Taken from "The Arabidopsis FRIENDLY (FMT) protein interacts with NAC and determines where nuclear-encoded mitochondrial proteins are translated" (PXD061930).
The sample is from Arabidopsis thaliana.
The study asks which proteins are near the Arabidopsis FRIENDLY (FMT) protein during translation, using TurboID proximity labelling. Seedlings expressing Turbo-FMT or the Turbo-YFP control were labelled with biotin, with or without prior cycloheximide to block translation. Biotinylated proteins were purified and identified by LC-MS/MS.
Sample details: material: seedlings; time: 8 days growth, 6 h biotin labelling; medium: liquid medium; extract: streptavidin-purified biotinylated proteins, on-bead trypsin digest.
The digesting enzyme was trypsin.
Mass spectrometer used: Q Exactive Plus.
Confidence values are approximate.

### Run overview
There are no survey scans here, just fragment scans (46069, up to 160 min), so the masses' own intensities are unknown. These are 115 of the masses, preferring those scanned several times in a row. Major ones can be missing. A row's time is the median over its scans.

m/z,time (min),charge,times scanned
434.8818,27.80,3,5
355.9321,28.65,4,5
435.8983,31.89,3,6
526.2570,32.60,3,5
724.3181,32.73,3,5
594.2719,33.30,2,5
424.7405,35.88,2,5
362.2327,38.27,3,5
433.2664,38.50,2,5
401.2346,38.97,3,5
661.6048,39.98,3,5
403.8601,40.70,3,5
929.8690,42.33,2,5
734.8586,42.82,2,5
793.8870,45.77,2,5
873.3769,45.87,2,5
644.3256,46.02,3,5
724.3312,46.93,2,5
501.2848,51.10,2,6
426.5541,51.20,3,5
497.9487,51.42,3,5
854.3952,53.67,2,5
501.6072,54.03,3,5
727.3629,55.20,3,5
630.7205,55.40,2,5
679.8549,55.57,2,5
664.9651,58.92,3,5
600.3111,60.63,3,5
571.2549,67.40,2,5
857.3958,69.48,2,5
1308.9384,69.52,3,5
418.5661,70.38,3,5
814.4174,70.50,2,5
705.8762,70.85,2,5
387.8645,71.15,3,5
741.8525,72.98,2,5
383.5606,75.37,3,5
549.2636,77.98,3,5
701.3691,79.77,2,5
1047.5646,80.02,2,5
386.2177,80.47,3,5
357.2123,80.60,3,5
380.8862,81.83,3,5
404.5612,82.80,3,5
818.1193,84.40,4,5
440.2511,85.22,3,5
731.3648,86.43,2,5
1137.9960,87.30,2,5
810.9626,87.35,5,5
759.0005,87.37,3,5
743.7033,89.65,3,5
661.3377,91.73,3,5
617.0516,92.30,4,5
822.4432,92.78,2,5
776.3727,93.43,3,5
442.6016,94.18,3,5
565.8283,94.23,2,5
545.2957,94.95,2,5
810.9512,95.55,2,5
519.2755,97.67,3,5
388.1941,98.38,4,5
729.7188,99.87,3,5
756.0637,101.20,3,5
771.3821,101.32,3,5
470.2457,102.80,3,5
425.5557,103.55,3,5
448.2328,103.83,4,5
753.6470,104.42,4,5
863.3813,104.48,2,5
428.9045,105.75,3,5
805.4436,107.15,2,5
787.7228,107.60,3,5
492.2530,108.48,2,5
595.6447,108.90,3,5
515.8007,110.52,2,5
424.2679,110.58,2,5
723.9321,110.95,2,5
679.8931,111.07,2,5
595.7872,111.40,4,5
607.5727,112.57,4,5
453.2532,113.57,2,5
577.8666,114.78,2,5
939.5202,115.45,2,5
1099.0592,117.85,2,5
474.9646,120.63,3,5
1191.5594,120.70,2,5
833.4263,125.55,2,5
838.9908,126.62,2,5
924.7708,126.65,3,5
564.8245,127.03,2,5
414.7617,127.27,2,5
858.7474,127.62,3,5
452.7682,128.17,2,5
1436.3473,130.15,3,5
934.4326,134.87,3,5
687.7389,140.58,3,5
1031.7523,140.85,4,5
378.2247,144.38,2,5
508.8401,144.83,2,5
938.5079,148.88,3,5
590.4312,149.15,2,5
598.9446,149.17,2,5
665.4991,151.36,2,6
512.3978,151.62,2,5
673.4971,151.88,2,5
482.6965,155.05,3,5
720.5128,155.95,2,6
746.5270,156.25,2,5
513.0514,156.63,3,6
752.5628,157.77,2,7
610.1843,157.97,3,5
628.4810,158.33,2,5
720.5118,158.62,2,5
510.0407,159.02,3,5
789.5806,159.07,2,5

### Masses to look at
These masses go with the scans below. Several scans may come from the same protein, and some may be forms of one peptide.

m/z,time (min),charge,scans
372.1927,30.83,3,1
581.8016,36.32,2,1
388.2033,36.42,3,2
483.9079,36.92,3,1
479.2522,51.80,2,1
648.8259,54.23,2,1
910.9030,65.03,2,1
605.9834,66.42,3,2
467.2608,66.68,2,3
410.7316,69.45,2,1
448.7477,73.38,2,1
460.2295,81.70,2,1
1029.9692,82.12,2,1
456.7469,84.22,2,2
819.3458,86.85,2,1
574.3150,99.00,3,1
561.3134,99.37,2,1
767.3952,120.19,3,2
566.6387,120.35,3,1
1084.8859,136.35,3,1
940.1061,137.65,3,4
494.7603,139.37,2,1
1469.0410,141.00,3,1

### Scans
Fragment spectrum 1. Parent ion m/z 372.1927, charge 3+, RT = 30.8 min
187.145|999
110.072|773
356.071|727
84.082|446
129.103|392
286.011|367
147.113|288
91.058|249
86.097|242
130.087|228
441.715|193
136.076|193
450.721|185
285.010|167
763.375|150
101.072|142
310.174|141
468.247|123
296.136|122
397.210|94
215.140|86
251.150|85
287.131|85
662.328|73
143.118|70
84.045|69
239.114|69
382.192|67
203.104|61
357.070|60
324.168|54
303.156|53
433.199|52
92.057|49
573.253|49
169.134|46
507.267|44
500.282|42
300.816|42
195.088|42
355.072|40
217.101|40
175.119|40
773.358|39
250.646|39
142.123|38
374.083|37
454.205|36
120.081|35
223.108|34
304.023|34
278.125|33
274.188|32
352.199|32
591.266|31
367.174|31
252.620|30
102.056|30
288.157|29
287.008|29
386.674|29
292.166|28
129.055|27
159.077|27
Rank 1: TLHTGHASYK
How sure: high, 99%
Source protein: Uncharacterized protein (MQM1.23, F4KCX6)
Assigned peaks: 84.082 -> imm K-NH3 | 86.097 -> imm L/I | 110.072 -> imm H | 129.103 -> y1-H2O | 130.087 -> y1-NH3 | 136.076 -> imm Y | 147.113 -> y1 | 159.077 -> int TG | 187.145 -> a2 | 195.088 -> int GH | 215.140 -> b2 | 239.114 -> int HT | 251.150 -> int LH | 278.125 -> int HTG-H2O | 292.166 -> y2-H2O | 296.136 -> int HTG | 300.816 -> y8+++ | 303.156 -> y5++ | 310.174 -> y2 | 324.168 -> b6++ | 352.199 -> b3 | 367.174 -> int TGHA | 382.192 -> y7++ | 397.210 -> y3 | 433.199 -> int HTGH | 441.715 -> y8-H2O++ | 450.721 -> y8++ | 468.247 -> y4 | 507.267 -> y9++ | 662.328 -> y6 | 763.375 -> y7

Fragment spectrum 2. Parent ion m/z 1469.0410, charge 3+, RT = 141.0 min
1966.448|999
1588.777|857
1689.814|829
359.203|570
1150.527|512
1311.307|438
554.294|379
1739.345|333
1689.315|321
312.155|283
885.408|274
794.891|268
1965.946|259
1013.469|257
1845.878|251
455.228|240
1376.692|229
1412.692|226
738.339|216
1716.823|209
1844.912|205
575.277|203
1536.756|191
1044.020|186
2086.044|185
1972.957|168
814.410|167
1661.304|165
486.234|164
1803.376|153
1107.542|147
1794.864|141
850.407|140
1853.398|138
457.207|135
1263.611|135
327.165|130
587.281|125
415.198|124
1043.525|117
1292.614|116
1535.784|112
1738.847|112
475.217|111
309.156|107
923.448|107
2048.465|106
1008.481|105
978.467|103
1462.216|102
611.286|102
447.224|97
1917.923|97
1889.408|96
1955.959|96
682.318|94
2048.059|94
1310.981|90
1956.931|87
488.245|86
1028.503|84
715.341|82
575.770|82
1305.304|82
Rank 1: (+42.01)-ATPYPGATQVGSYFVGQYYQVLQQQPDLIHQFYSEPSR
How sure: high, 99%
Source protein: Gb|AAD20086.1 (MRH10.6, Q9FND0)
Assigned peaks: 312.155 -> b3 | 327.165 -> int PGAT | 359.203 -> y3 | 415.198 -> int PYPG | 447.224 -> a4 | 455.228 -> int PGATQ | 457.207 -> b4-H2O | 475.217 -> b4 | 486.234 -> int PYPGA | 488.245 -> y4 | 554.294 -> int PGATQV | 575.277 -> y5 | 575.770 -> y9++ | 587.281 -> int PYPGAT | 611.286 -> b6-H2O | 682.318 -> b7-H2O | 738.339 -> y6 | 794.891 -> y13++ | 850.407 -> y14-NH3++ | 885.408 -> y7 | 978.467 -> y16-NH3++ | 1013.469 -> y8 | 1028.503 -> b10 | 1043.525 -> y17++ | 1044.020 -> y17++ iso1 | 1150.527 -> y9 | 1263.611 -> y10 | 1376.692 -> y11 | 1412.692 -> y23++ | 1462.216 -> y24++ | 1588.777 -> y13 | 1689.315 -> y28++ | 1689.814 -> y28++ iso1 | 1716.823 -> y14 | 1738.847 -> y29++ | 1739.345 -> y29++ iso1 | 1844.912 -> y15 | 1853.398 -> y31++ | 1956.931 -> y34-H2O++ | 1965.946 -> y34++ | 1966.448 -> y34++ iso1 | 1972.957 -> y16 | 2086.044 -> y17

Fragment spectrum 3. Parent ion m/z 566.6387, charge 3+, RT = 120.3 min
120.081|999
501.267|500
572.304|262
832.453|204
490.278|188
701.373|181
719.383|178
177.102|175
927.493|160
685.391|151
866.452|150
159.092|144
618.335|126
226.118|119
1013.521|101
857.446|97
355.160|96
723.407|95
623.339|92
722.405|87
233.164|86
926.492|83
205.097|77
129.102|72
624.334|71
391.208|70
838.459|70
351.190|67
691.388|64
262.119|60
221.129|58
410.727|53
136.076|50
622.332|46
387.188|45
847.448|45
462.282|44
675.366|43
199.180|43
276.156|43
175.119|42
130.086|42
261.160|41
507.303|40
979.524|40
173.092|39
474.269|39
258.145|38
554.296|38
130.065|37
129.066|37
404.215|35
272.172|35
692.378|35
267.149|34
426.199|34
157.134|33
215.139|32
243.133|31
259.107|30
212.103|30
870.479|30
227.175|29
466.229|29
Rank 1: RSFVQTFFLAPQEK
How sure: high, 99%
Source protein: Gb|AAD20086.1 (MRH10.6, Q9FND0)
Assigned peaks: 120.081 -> imm F | 129.102 -> y1-H2O | 130.086 -> y1-NH3 | 226.118 -> int PQ | 233.164 -> int FL-CO | 258.145 -> y2-H2O | 261.160 -> int FL | 276.156 -> y2 | 351.190 -> b6-H2O++ | 355.160 -> int PQE | 387.188 -> y3-NH3 | 391.208 -> b3 | 404.215 -> y3 | 426.199 -> int APQE | 462.282 -> a4 | 490.278 -> b4 | 501.267 -> y4 | 554.296 -> y5-H2O | 572.304 -> y5 | 618.335 -> b5 | 685.391 -> y6 | 691.388 -> a6 | 701.373 -> b6-H2O | 719.383 -> b6 | 832.453 -> y7 | 838.459 -> a7 | 866.452 -> b7 | 979.524 -> y8 | 1013.521 -> b8

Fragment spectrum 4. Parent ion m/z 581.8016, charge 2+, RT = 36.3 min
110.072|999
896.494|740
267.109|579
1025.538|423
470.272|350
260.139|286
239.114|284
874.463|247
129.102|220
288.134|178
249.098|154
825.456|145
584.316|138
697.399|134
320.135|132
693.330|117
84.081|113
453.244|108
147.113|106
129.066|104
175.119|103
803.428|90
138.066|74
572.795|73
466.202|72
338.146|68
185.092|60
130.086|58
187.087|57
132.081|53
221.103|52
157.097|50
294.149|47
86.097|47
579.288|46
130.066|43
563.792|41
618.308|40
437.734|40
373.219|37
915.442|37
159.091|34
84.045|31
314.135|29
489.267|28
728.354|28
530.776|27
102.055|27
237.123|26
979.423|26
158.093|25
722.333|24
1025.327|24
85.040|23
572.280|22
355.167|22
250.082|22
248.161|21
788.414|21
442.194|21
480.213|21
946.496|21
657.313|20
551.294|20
Rank 1: HEAQLNPPTR
How sure: high, 99%
Source protein: Gb|AAD20086.1 (MRH10.6, Q9FND0)
Assigned peaks: 84.045 -> imm E-H2O | 86.097 -> imm L/I | 102.055 -> imm E | 110.072 -> imm H | 158.093 -> y1-NH3 | 175.119 -> y1 | 239.114 -> a2 | 249.098 -> b2-H2O | 267.109 -> b2 | 320.135 -> b3-H2O | 338.146 -> b3 | 373.219 -> y3 | 453.244 -> y4-NH3 | 466.202 -> b4 | 470.272 -> y4 | 551.294 -> a5 | 572.795 -> p-H2O++ | 579.288 -> b5 | 584.316 -> y5 | 693.330 -> b6 | 697.399 -> y6 | 825.456 -> y7 | 896.494 -> y8 | 1025.538 -> y9
Looks chimeric with: TWAGKEENVK [z=2] - 147.113 -> y1 | 288.134 -> b2 | 489.267 -> y4 | 618.308 -> y5 | 803.428 -> y7 | 874.463 -> y8

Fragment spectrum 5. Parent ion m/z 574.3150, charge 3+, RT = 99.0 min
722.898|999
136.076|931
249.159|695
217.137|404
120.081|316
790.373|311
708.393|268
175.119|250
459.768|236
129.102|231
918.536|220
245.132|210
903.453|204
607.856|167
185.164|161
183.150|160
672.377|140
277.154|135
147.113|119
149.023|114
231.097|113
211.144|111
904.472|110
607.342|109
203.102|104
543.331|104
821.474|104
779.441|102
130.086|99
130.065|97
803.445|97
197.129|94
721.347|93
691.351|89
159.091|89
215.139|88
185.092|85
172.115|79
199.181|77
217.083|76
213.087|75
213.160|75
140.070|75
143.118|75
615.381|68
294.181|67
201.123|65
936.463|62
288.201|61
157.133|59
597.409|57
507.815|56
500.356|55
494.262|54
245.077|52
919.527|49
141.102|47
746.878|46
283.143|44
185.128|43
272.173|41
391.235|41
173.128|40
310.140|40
Rank 1: YITEEAFGGRPVIIR
How sure: high, 99%
Source protein: Asparagine--tRNA ligase, chloroplastic/mitochondrial (SYNO, O48593)
Assigned peaks: 120.081 -> imm F | 136.076 -> imm Y | 175.119 -> y1 | 185.164 -> int VI-CO | 197.129 -> int PV | 203.102 -> int TE-CO | 213.087 -> int TE-H2O | 213.160 -> int VI | 215.139 -> int IT | 231.097 -> int TE | 249.159 -> a2 | 277.154 -> b2 | 288.201 -> y2 | 500.356 -> y4 | 507.815 -> y9++ | 543.331 -> y10++ | 597.409 -> y5 | 607.856 -> y11++ | 672.377 -> y12++ | 722.898 -> y13++ | 779.441 -> y14++

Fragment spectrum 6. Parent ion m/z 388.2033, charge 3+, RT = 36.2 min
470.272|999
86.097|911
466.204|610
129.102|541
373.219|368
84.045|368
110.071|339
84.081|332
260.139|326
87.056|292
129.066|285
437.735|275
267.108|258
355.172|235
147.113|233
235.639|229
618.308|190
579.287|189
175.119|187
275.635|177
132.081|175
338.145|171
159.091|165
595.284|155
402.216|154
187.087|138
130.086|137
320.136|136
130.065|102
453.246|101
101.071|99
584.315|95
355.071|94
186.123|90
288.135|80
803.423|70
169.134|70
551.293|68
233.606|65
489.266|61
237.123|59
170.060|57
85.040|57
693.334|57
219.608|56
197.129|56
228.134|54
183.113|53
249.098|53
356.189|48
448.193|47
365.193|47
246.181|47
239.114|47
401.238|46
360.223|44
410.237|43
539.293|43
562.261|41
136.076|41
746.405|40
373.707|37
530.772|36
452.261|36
Same neutral mass as scan 4, at another charge and at about the same time. Shared peaks include that scan's b3, b4, b5, b6, y1, y3, y4 and y5.
Rank 1: HEAQLNPPTR
How sure: high, 99%
Source protein: Gb|AAD20086.1 (MRH10.6, Q9FND0)
Assigned peaks: 84.045 -> imm E-H2O | 86.097 -> imm L/I | 87.056 -> imm N | 101.071 -> imm Q | 110.071 -> imm H | 175.119 -> y1 | 228.134 -> int LN | 233.606 -> b4++ | 235.639 -> y4++ | 239.114 -> a2 | 249.098 -> b2-H2O | 267.108 -> b2 | 320.136 -> b3-H2O | 338.145 -> b3 | 356.189 -> y3-NH3 | 373.219 -> y3 | 448.193 -> b4-H2O | 452.261 -> y4-H2O | 453.246 -> y4-NH3 | 466.204 -> b4 | 470.272 -> y4 | 551.293 -> a5 | 562.261 -> b5-NH3 | 579.287 -> b5 | 584.315 -> y5 | 693.334 -> b6
Looks chimeric with: TWAGKEENVK [z=3] - 147.113 -> y1 | 246.181 -> y2 | 288.135 -> b2 | 360.223 -> y3 | 489.266 -> y4 | 618.308 -> y5 | 746.405 -> y6 | 803.423 -> y7

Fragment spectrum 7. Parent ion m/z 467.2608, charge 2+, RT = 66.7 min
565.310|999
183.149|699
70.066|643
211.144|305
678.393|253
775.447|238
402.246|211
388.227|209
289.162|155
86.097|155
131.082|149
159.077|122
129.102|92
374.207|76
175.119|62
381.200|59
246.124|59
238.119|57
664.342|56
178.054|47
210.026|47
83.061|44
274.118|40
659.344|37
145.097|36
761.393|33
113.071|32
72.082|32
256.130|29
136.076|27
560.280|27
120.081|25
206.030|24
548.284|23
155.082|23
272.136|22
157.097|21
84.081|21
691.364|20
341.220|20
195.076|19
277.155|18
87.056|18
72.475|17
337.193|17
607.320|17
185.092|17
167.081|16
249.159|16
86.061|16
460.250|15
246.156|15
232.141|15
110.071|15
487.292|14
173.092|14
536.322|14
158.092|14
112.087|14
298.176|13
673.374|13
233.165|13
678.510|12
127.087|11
Rank 1: ASPIYLGGR
How sure: high, 99%
Source protein: Gb|AAD20086.1 (MRH10.6, Q9FND0)
Assigned peaks: 70.066 -> imm P | 86.097 -> imm L/I | 112.087 -> imm R-NH3 | 131.082 -> a2 | 136.076 -> imm Y | 157.097 -> int SP-CO | 158.092 -> y1-NH3 | 159.077 -> b2 | 167.081 -> int SP-H2O | 175.119 -> y1 | 183.149 -> int PI-CO | 185.092 -> int SP | 211.144 -> int PI | 232.141 -> y2 | 238.119 -> b3-H2O | 249.159 -> int IY-CO | 256.130 -> b3 | 272.136 -> y3-NH3 | 277.155 -> int IY | 289.162 -> y3 | 298.176 -> int SPI | 374.207 -> int PIY | 388.227 -> y7++ | 402.246 -> y4 | 487.292 -> int PIYL | 548.284 -> y5-NH3 | 565.310 -> y5 | 678.393 -> y6 | 775.447 -> y7

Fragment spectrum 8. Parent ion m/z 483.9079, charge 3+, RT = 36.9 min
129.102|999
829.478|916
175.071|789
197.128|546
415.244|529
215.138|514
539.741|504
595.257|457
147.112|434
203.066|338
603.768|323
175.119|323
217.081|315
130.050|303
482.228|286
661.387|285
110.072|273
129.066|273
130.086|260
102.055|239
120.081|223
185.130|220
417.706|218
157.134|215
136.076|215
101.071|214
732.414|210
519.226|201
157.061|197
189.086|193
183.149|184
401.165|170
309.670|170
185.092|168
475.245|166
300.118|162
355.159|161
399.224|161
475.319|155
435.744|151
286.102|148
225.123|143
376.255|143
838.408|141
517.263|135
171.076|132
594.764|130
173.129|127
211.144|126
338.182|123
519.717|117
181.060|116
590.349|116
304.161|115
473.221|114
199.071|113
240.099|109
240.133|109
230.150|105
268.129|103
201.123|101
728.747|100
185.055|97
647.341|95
Rank 1: DSTDTTPAADVTKK
How sure: high, 99%
Source protein: COP1-interacting protein 7 (C24_LOCUS12611, A0A5S9XDF1)
Assigned peaks: 129.102 -> y1-H2O | 130.086 -> y1-NH3 | 147.112 -> y1 | 175.071 -> a2 | 185.055 -> b2-H2O | 203.066 -> b2 | 240.133 -> int PAA | 286.102 -> b3-H2O | 355.159 -> int PAAD | 376.255 -> y3 | 415.244 -> y8++ | 475.319 -> y4 | 590.349 -> y5 | 661.387 -> y6 | 732.414 -> y7 | 829.478 -> y8

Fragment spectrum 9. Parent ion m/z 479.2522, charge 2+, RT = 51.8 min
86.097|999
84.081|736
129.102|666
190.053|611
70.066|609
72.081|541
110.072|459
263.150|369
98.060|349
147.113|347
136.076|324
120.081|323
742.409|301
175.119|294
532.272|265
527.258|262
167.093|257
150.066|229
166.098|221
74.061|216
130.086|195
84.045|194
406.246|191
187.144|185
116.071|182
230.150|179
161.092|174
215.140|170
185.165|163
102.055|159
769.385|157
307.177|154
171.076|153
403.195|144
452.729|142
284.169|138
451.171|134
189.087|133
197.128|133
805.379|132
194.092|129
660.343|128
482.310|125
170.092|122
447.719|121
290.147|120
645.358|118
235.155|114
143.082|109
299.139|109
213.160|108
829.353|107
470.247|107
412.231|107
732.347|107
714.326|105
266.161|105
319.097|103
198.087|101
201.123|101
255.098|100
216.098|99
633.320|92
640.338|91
Rank 1: QSPLLEDR
How sure: high, 98%
Source protein: COP1-interacting protein 7 (C24_LOCUS12611, A0A5S9XDF1)
Assigned peaks: 70.066 -> imm P | 84.045 -> imm E-H2O | 86.097 -> imm L/I | 102.055 -> imm E | 175.119 -> y1 | 198.087 -> b2-H2O | 216.098 -> b2 | 290.147 -> y2 | 470.247 -> p-H2O++ | 532.272 -> y4 | 645.358 -> y5 | 742.409 -> y6

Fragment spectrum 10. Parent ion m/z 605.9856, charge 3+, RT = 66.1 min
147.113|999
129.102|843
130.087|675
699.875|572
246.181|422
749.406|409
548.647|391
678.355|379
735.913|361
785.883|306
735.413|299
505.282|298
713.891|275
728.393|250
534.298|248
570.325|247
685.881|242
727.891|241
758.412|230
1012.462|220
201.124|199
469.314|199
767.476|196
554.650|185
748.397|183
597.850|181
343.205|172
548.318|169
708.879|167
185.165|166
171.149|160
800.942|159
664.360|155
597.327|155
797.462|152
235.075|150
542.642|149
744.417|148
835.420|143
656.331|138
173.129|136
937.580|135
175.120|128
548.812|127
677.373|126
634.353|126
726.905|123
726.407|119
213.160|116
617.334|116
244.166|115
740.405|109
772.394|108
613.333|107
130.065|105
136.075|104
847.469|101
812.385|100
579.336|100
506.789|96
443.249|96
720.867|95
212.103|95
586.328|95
Rank 1: unidentified

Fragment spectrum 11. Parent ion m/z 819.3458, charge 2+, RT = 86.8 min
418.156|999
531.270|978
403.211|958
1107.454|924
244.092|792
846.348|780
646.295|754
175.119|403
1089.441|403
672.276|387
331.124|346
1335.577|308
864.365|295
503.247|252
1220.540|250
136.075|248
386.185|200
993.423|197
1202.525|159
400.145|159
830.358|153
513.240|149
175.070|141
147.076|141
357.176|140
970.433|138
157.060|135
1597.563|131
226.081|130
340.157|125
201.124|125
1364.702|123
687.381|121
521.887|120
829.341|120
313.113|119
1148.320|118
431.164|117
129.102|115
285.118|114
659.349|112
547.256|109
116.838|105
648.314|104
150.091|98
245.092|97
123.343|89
Rank 1: SSQDINEW(+31.99)DQPMR
How sure: fairly high, 90%
Source protein: Gb|AAD20086.1 (MRH10.6, Q9FND0)
Assigned peaks: 147.076 -> a2 | 157.060 -> b2-H2O | 175.070 -> b2 | 175.119 -> y1 | 244.092 -> int QD | 285.118 -> b3-H2O | 313.113 -> int SQD-H2O | 331.124 -> int SQD | 357.176 -> int QDI | 386.185 -> y3-NH3 | 400.145 -> b4-H2O | 403.211 -> y3 | 418.156 -> b4 | 531.270 -> y4 | 646.295 -> y5 | 846.348 -> y6-H2O | 864.365 -> y6 | 993.423 -> y7 | 1089.441 -> y8-H2O | 1107.454 -> y8 | 1202.525 -> y9-H2O | 1220.540 -> y9 | 1335.577 -> y10

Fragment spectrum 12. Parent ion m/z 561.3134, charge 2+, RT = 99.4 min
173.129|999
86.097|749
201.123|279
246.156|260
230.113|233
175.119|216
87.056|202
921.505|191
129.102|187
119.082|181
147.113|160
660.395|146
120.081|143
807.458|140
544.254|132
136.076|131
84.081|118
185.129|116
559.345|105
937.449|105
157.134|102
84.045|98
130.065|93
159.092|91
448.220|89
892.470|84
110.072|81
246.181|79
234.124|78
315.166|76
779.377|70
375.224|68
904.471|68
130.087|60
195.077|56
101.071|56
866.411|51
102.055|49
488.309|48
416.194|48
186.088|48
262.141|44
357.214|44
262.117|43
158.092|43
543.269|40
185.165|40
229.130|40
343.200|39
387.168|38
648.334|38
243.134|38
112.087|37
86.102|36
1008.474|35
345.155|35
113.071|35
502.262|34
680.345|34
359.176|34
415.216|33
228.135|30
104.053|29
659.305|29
Rank 1: SLNFTAIEVK
How sure: high, 99%
Source protein: Gb|AAD20086.1 (MRH10.6, Q9FND0)
Assigned peaks: 84.045 -> imm E-H2O | 84.081 -> imm K-NH3 | 86.097 -> imm L/I | 87.056 -> imm N | 102.055 -> imm E | 120.081 -> imm F | 129.102 -> y1-H2O | 130.087 -> y1-NH3 | 147.113 -> y1 | 157.134 -> int AI-CO | 173.129 -> a2 | 185.129 -> int AI | 201.123 -> b2 | 228.135 -> int LN | 234.124 -> int NF-CO | 243.134 -> int IE | 246.181 -> y2 | 262.117 -> int NF | 315.166 -> b3 | 357.214 -> y3-H2O | 375.224 -> y3 | 415.216 -> int TAIE | 488.309 -> y4 | 559.345 -> y5 | 660.395 -> y6 | 807.458 -> y7 | 904.471 -> y8-NH3 | 921.505 -> y8

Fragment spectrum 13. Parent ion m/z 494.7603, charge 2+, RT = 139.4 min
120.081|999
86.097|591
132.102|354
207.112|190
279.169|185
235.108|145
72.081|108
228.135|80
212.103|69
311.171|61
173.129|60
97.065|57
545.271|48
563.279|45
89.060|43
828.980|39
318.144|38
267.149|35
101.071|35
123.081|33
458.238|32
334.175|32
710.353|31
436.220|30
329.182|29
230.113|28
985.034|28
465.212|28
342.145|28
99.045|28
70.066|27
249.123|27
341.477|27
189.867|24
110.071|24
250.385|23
Rank 1: SFVQTFFL
How sure: high, 98%
Source protein: Gb|AAD20086.1 (MRH10.6, Q9FND0)
Assigned peaks: 72.081 -> imm V | 86.097 -> imm L/I | 101.071 -> imm Q | 120.081 -> imm F | 132.102 -> y1 | 207.112 -> a2 | 212.103 -> int QT-H2O | 228.135 -> int VQ | 230.113 -> int QT | 235.108 -> b2 | 249.123 -> int TF | 279.169 -> y2 | 311.171 -> int VQT-H2O | 329.182 -> int VQT | 334.175 -> b3 | 545.271 -> b5-H2O | 563.279 -> b5 | 710.353 -> b6

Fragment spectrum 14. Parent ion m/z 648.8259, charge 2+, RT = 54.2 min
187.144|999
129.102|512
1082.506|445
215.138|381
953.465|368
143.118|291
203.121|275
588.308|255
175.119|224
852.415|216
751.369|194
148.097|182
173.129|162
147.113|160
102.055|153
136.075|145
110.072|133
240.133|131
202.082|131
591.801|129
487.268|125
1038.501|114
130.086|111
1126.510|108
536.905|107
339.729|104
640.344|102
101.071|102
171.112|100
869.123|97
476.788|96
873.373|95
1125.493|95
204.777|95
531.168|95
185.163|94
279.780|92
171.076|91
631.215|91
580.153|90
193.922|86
Rank 1: TIETTYTTNPR
How sure: high, 99%
Source protein: carnosine N-methyltransferase (AT9943_LOCUS8260, A0A7G2EGS3)
Assigned peaks: 102.055 -> imm E | 136.075 -> imm Y | 175.119 -> y1 | 187.144 -> a2 | 215.138 -> b2 | 588.308 -> y5 | 751.369 -> y6 | 852.415 -> y7 | 953.465 -> y8 | 1082.506 -> y9

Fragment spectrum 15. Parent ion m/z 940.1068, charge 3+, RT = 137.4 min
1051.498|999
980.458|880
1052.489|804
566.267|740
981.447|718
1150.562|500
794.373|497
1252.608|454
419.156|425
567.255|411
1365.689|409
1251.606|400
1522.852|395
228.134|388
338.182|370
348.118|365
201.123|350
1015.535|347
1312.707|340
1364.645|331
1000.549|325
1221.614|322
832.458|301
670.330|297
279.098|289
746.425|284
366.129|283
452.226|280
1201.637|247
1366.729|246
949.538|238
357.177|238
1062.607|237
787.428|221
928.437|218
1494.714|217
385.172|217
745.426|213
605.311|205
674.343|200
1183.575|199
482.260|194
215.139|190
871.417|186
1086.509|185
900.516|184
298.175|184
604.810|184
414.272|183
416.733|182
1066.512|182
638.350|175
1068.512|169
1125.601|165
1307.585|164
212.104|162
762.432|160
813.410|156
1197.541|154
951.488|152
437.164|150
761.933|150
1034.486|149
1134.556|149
Rank 1: unidentified

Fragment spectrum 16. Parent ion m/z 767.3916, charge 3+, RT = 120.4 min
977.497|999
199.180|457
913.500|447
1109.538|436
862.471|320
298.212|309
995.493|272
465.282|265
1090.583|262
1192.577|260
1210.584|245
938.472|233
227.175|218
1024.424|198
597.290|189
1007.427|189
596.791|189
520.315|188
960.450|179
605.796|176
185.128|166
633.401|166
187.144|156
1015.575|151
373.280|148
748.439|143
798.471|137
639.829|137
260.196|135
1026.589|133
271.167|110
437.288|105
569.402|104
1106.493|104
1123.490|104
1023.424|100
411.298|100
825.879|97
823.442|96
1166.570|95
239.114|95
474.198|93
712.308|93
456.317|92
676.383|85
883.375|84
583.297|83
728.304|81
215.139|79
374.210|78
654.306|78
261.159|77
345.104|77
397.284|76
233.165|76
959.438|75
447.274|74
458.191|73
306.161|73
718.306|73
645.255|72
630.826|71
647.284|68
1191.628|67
Rank 1: no confident match

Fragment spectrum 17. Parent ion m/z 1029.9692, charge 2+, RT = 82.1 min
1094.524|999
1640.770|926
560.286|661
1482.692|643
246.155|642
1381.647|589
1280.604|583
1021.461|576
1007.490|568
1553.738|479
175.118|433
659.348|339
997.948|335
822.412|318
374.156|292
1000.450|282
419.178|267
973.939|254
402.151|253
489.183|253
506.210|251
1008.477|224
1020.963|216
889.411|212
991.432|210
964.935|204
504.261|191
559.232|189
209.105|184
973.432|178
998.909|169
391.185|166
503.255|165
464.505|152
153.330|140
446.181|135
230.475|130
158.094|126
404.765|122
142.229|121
Rank 1: not identified

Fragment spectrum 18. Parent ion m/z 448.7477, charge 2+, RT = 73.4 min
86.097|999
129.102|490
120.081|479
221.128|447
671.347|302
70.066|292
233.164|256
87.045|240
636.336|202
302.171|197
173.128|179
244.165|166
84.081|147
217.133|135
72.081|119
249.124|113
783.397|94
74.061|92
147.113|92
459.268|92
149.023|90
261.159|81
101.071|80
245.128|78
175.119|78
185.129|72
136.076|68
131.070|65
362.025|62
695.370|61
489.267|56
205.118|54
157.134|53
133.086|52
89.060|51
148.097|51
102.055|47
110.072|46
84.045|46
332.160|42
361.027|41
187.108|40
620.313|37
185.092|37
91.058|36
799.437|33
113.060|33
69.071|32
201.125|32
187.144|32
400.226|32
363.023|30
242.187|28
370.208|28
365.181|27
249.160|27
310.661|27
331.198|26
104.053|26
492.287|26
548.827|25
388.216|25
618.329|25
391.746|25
Rank 1: IFFTGSPK
How sure: high, 99%
Source protein: Aldehyde dehydrogenase family 3 member F1 (ALDH3F1, Q70E96)
Assigned peaks: 70.066 -> imm P | 74.061 -> imm T | 84.081 -> imm K-NH3 | 86.097 -> imm L/I | 120.081 -> imm F | 129.102 -> y1-H2O | 147.113 -> y1 | 233.164 -> a2 | 244.165 -> y2 | 261.159 -> b2 | 331.198 -> y3 | 370.208 -> y4-H2O | 388.216 -> y4 | 489.267 -> y5 | 618.329 -> y6-H2O | 636.336 -> y6 | 783.397 -> y7

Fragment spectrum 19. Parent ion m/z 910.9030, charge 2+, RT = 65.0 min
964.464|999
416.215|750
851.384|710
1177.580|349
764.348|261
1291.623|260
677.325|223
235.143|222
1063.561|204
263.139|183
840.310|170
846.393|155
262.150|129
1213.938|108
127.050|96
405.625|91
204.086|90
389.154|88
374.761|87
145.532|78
Rank 1: GDGNDANNVLSSGSEAASR
How sure: fairly high, 90%
Source protein: Protein-lysine N-methyltransferase AT9943_LOCUS4789 (AT9943_LOCUS4789, A0A7G2E4J1)
Assigned peaks: 262.150 -> y2 | 677.325 -> y7 | 764.348 -> y8 | 840.310 -> b9-NH3 | 851.384 -> y9 | 964.464 -> y10 | 1177.580 -> y12 | 1291.623 -> y13

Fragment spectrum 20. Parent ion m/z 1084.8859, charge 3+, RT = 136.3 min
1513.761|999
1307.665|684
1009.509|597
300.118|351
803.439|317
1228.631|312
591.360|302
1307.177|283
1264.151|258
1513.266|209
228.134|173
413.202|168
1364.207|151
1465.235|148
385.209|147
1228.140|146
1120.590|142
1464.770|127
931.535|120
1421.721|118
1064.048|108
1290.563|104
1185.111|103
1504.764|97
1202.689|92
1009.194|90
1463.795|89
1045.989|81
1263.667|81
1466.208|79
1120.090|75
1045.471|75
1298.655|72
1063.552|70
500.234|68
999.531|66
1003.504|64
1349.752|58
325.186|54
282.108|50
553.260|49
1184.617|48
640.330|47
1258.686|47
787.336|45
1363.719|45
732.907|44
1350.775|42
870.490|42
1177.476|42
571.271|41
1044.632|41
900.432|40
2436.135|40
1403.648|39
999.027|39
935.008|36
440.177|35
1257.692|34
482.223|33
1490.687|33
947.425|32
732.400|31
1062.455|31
Rank 1: NLPSDISASEIEEEFKNFGTIKPDGVFLR
How sure: high, 99%
Source protein: Gb|AAD20086.1 (MRH10.6, Q9FND0)
Assigned peaks: 228.134 -> b2 | 282.108 -> int PSD-H2O | 300.118 -> int PSD | 325.186 -> b3 | 413.202 -> int LPSD | 500.234 -> int PSDIS | 571.271 -> int PSDISA | 591.360 -> y5 | 640.330 -> b6 | 732.400 -> y13++ | 732.907 -> y13++ iso1 | 803.439 -> y7 | 931.535 -> y8 | 999.027 -> y17++ | 999.531 -> y17++ iso1 | 1044.632 -> y9 | 1045.471 -> b19-H2O++ | 1045.989 -> b19-NH3++ | 1063.552 -> y18++ | 1064.048 -> y18++ iso1 | 1120.090 -> y19++ | 1120.590 -> y19++ iso1 | 1184.617 -> y20++ | 1185.111 -> y20++ iso1 | 1202.689 -> y11 | 1228.140 -> y21++ | 1263.667 -> y22++ | 1298.655 -> y23-NH3++ | 1307.177 -> y23++ | 1349.752 -> y12 | 1363.719 -> y24++ | 1463.795 -> y13 | 1504.764 -> y27-NH3++ | 1513.266 -> y27++

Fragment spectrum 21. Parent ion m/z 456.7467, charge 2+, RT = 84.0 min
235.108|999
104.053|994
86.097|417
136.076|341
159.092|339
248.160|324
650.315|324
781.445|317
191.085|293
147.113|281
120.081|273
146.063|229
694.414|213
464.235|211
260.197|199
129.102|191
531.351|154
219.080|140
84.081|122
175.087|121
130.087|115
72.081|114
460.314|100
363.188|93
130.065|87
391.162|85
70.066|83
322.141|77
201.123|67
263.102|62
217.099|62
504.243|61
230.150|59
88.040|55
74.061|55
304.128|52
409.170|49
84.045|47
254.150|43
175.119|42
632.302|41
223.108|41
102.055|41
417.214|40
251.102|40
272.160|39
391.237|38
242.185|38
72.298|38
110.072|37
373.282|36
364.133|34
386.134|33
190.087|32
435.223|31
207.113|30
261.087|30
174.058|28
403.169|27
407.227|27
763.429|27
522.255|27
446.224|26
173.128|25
Rank 1: MSYASILK
How sure: high, 99%
Source protein: Gb|AAD20086.1 (MRH10.6, Q9FND0)
Assigned peaks: 84.081 -> imm K-NH3 | 86.097 -> imm L/I | 104.053 -> imm M | 129.102 -> y1-H2O | 130.087 -> y1-NH3 | 136.076 -> imm Y | 147.113 -> y1 | 173.128 -> int SI-CO | 191.085 -> a2 | 201.123 -> int SI | 207.113 -> int YA-CO | 219.080 -> b2 | 223.108 -> int SY-CO | 235.108 -> int YA | 242.185 -> y2-H2O | 251.102 -> int SY | 254.150 -> int ASI-H2O | 260.197 -> y2 | 272.160 -> int ASI | 304.128 -> int SYA-H2O | 322.141 -> int SYA | 364.133 -> b3-H2O | 373.282 -> y3 | 409.170 -> int SYAS | 435.223 -> int YASI | 460.314 -> y4 | 531.351 -> y5 | 694.414 -> y6 | 763.429 -> y7-H2O | 781.445 -> y7

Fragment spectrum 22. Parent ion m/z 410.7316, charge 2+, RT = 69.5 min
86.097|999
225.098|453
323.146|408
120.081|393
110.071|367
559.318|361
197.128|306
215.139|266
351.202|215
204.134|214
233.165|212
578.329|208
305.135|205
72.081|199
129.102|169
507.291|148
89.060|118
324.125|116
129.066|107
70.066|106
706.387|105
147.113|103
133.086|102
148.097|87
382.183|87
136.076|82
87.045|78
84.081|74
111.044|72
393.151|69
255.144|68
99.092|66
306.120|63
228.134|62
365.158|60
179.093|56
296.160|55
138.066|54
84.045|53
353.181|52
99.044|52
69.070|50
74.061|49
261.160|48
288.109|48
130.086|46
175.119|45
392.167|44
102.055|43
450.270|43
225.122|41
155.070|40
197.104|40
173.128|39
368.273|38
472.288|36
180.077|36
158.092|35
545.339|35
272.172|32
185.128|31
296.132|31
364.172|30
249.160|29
Rank 1: EIAGVFGK
How sure: high, 99%
Source protein: At2g20550 (At2g20550, Q9SIL4)
Assigned peaks: 72.081 -> imm V | 84.045 -> imm E-H2O | 84.081 -> imm K-NH3 | 86.097 -> imm L/I | 102.055 -> a1 | 120.081 -> imm F | 129.102 -> y1-H2O | 130.086 -> y1-NH3 | 147.113 -> y1 | 204.134 -> y2 | 215.139 -> a2 | 225.122 -> b2-H2O | 228.134 -> int AGV | 296.160 -> b3-H2O | 351.202 -> y3 | 353.181 -> b4-H2O | 450.270 -> y4 | 507.291 -> y5 | 578.329 -> y6

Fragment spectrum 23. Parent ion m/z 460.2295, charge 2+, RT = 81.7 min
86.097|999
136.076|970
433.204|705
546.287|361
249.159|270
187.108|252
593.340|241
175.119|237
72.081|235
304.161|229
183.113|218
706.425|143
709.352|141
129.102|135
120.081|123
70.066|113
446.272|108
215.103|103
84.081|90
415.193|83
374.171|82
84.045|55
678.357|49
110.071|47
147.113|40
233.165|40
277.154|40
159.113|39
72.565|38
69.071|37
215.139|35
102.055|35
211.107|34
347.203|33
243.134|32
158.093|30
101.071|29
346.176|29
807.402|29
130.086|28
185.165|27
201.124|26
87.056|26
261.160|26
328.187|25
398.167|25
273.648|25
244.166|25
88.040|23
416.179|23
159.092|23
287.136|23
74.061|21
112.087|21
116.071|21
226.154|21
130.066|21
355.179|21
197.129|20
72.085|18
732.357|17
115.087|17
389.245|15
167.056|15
Rank 1: (-17.03)-QVYIEER
How sure: high, 99%
Source protein: Gb|AAD20086.1 (MRH10.6, Q9FND0)
Assigned peaks: 72.081 -> imm V | 84.045 -> a1 | 86.097 -> imm L/I | 101.071 -> imm Q | 102.055 -> imm E | 112.087 -> imm R-NH3 | 136.076 -> imm Y | 158.093 -> y1-NH3 | 175.119 -> y1 | 183.113 -> a2 | 211.107 -> b2 | 215.139 -> int IE-CO | 243.134 -> int IE | 249.159 -> int YI-CO | 273.648 -> y4++ | 277.154 -> int YI | 287.136 -> y2-NH3 | 304.161 -> y2 | 346.176 -> a3 | 355.179 -> y5++ | 374.171 -> b3 | 415.193 -> y3-H2O | 416.179 -> y3-NH3 | 433.204 -> y3 | 546.287 -> y4 | 709.352 -> y5
Looks chimeric with: DVIFVATR [z=2] - 215.103 -> b2 | 328.187 -> b3 | 347.203 -> y3 | 446.272 -> y4 | 593.340 -> y5 | 706.425 -> y6

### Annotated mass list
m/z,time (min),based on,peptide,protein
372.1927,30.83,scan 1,TLHTGHASYK,MQM1.23
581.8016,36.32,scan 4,HEAQLNPPTR,MRH10.6
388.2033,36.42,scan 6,HEAQLNPPTR,MRH10.6
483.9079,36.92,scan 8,DSTDTTPAADVTKK,COP1-interacting protein 7 (A0A5S9XDF1)
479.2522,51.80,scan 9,QSPLLEDR,COP1-interacting protein 7 (A0A5S9XDF1)
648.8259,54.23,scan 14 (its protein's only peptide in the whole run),TIETTYTTNPR,carnosine N-methyltransferase (A0A7G2EGS3) (rests on one peptide)
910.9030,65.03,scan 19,GDGNDANNVLSSGSEAASR,Protein-lysine N-methyltransferase AT9943_LOCUS4789 (A0A7G2E4J1)
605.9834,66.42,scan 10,unknown,-
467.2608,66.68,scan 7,ASPIYLGGR,MRH10.6
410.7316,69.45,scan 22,EIAGVFGK,At2g20550 (Q9SIL4)
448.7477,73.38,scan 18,IFFTGSPK,ALDH3F1
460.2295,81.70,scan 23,(-17.03)-QVYIEER,MRH10.6
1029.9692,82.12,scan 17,unknown,-
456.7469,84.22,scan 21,MSYASILK,MRH10.6
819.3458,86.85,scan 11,SSQDINEW(+31.99)DQPMR,MRH10.6
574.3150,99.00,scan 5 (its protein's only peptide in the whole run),YITEEAFGGRPVIIR,SYNO (rests on one peptide)
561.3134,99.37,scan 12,SLNFTAIEVK,MRH10.6
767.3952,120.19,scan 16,unknown,-
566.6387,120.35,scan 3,RSFVQTFFLAPQEK,MRH10.6
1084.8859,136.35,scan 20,NLPSDISASEIEEEFKNFGTIKPDGVFLR,MRH10.6
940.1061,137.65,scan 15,unknown,-
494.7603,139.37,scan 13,SFVQTFFL,MRH10.6
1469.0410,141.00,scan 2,(+42.01)-ATPYPGATQVGSYFVGQYYQVLQQQPDLIHQFYSEPSR,MRH10.6

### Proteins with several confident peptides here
- Scans 2, 3, 4, 6, 7, 11, 12, 13, 20, 21 and 23: 10 peptides of Gb|AAD20086.1 (MRH10.6, Q9FND0). These scans cover residues 2-39, 63-72, 101-114, 144-153, 236-243, 263-275, 322-350 and 377-392 of its 450 residues.
- Scans 8 and 9: 2 peptides of COP1-interacting protein 7 (C24_LOCUS12611, A0A5S9XDF1). These scans cover residues 147-160 and 585-592 of its 1329 residues.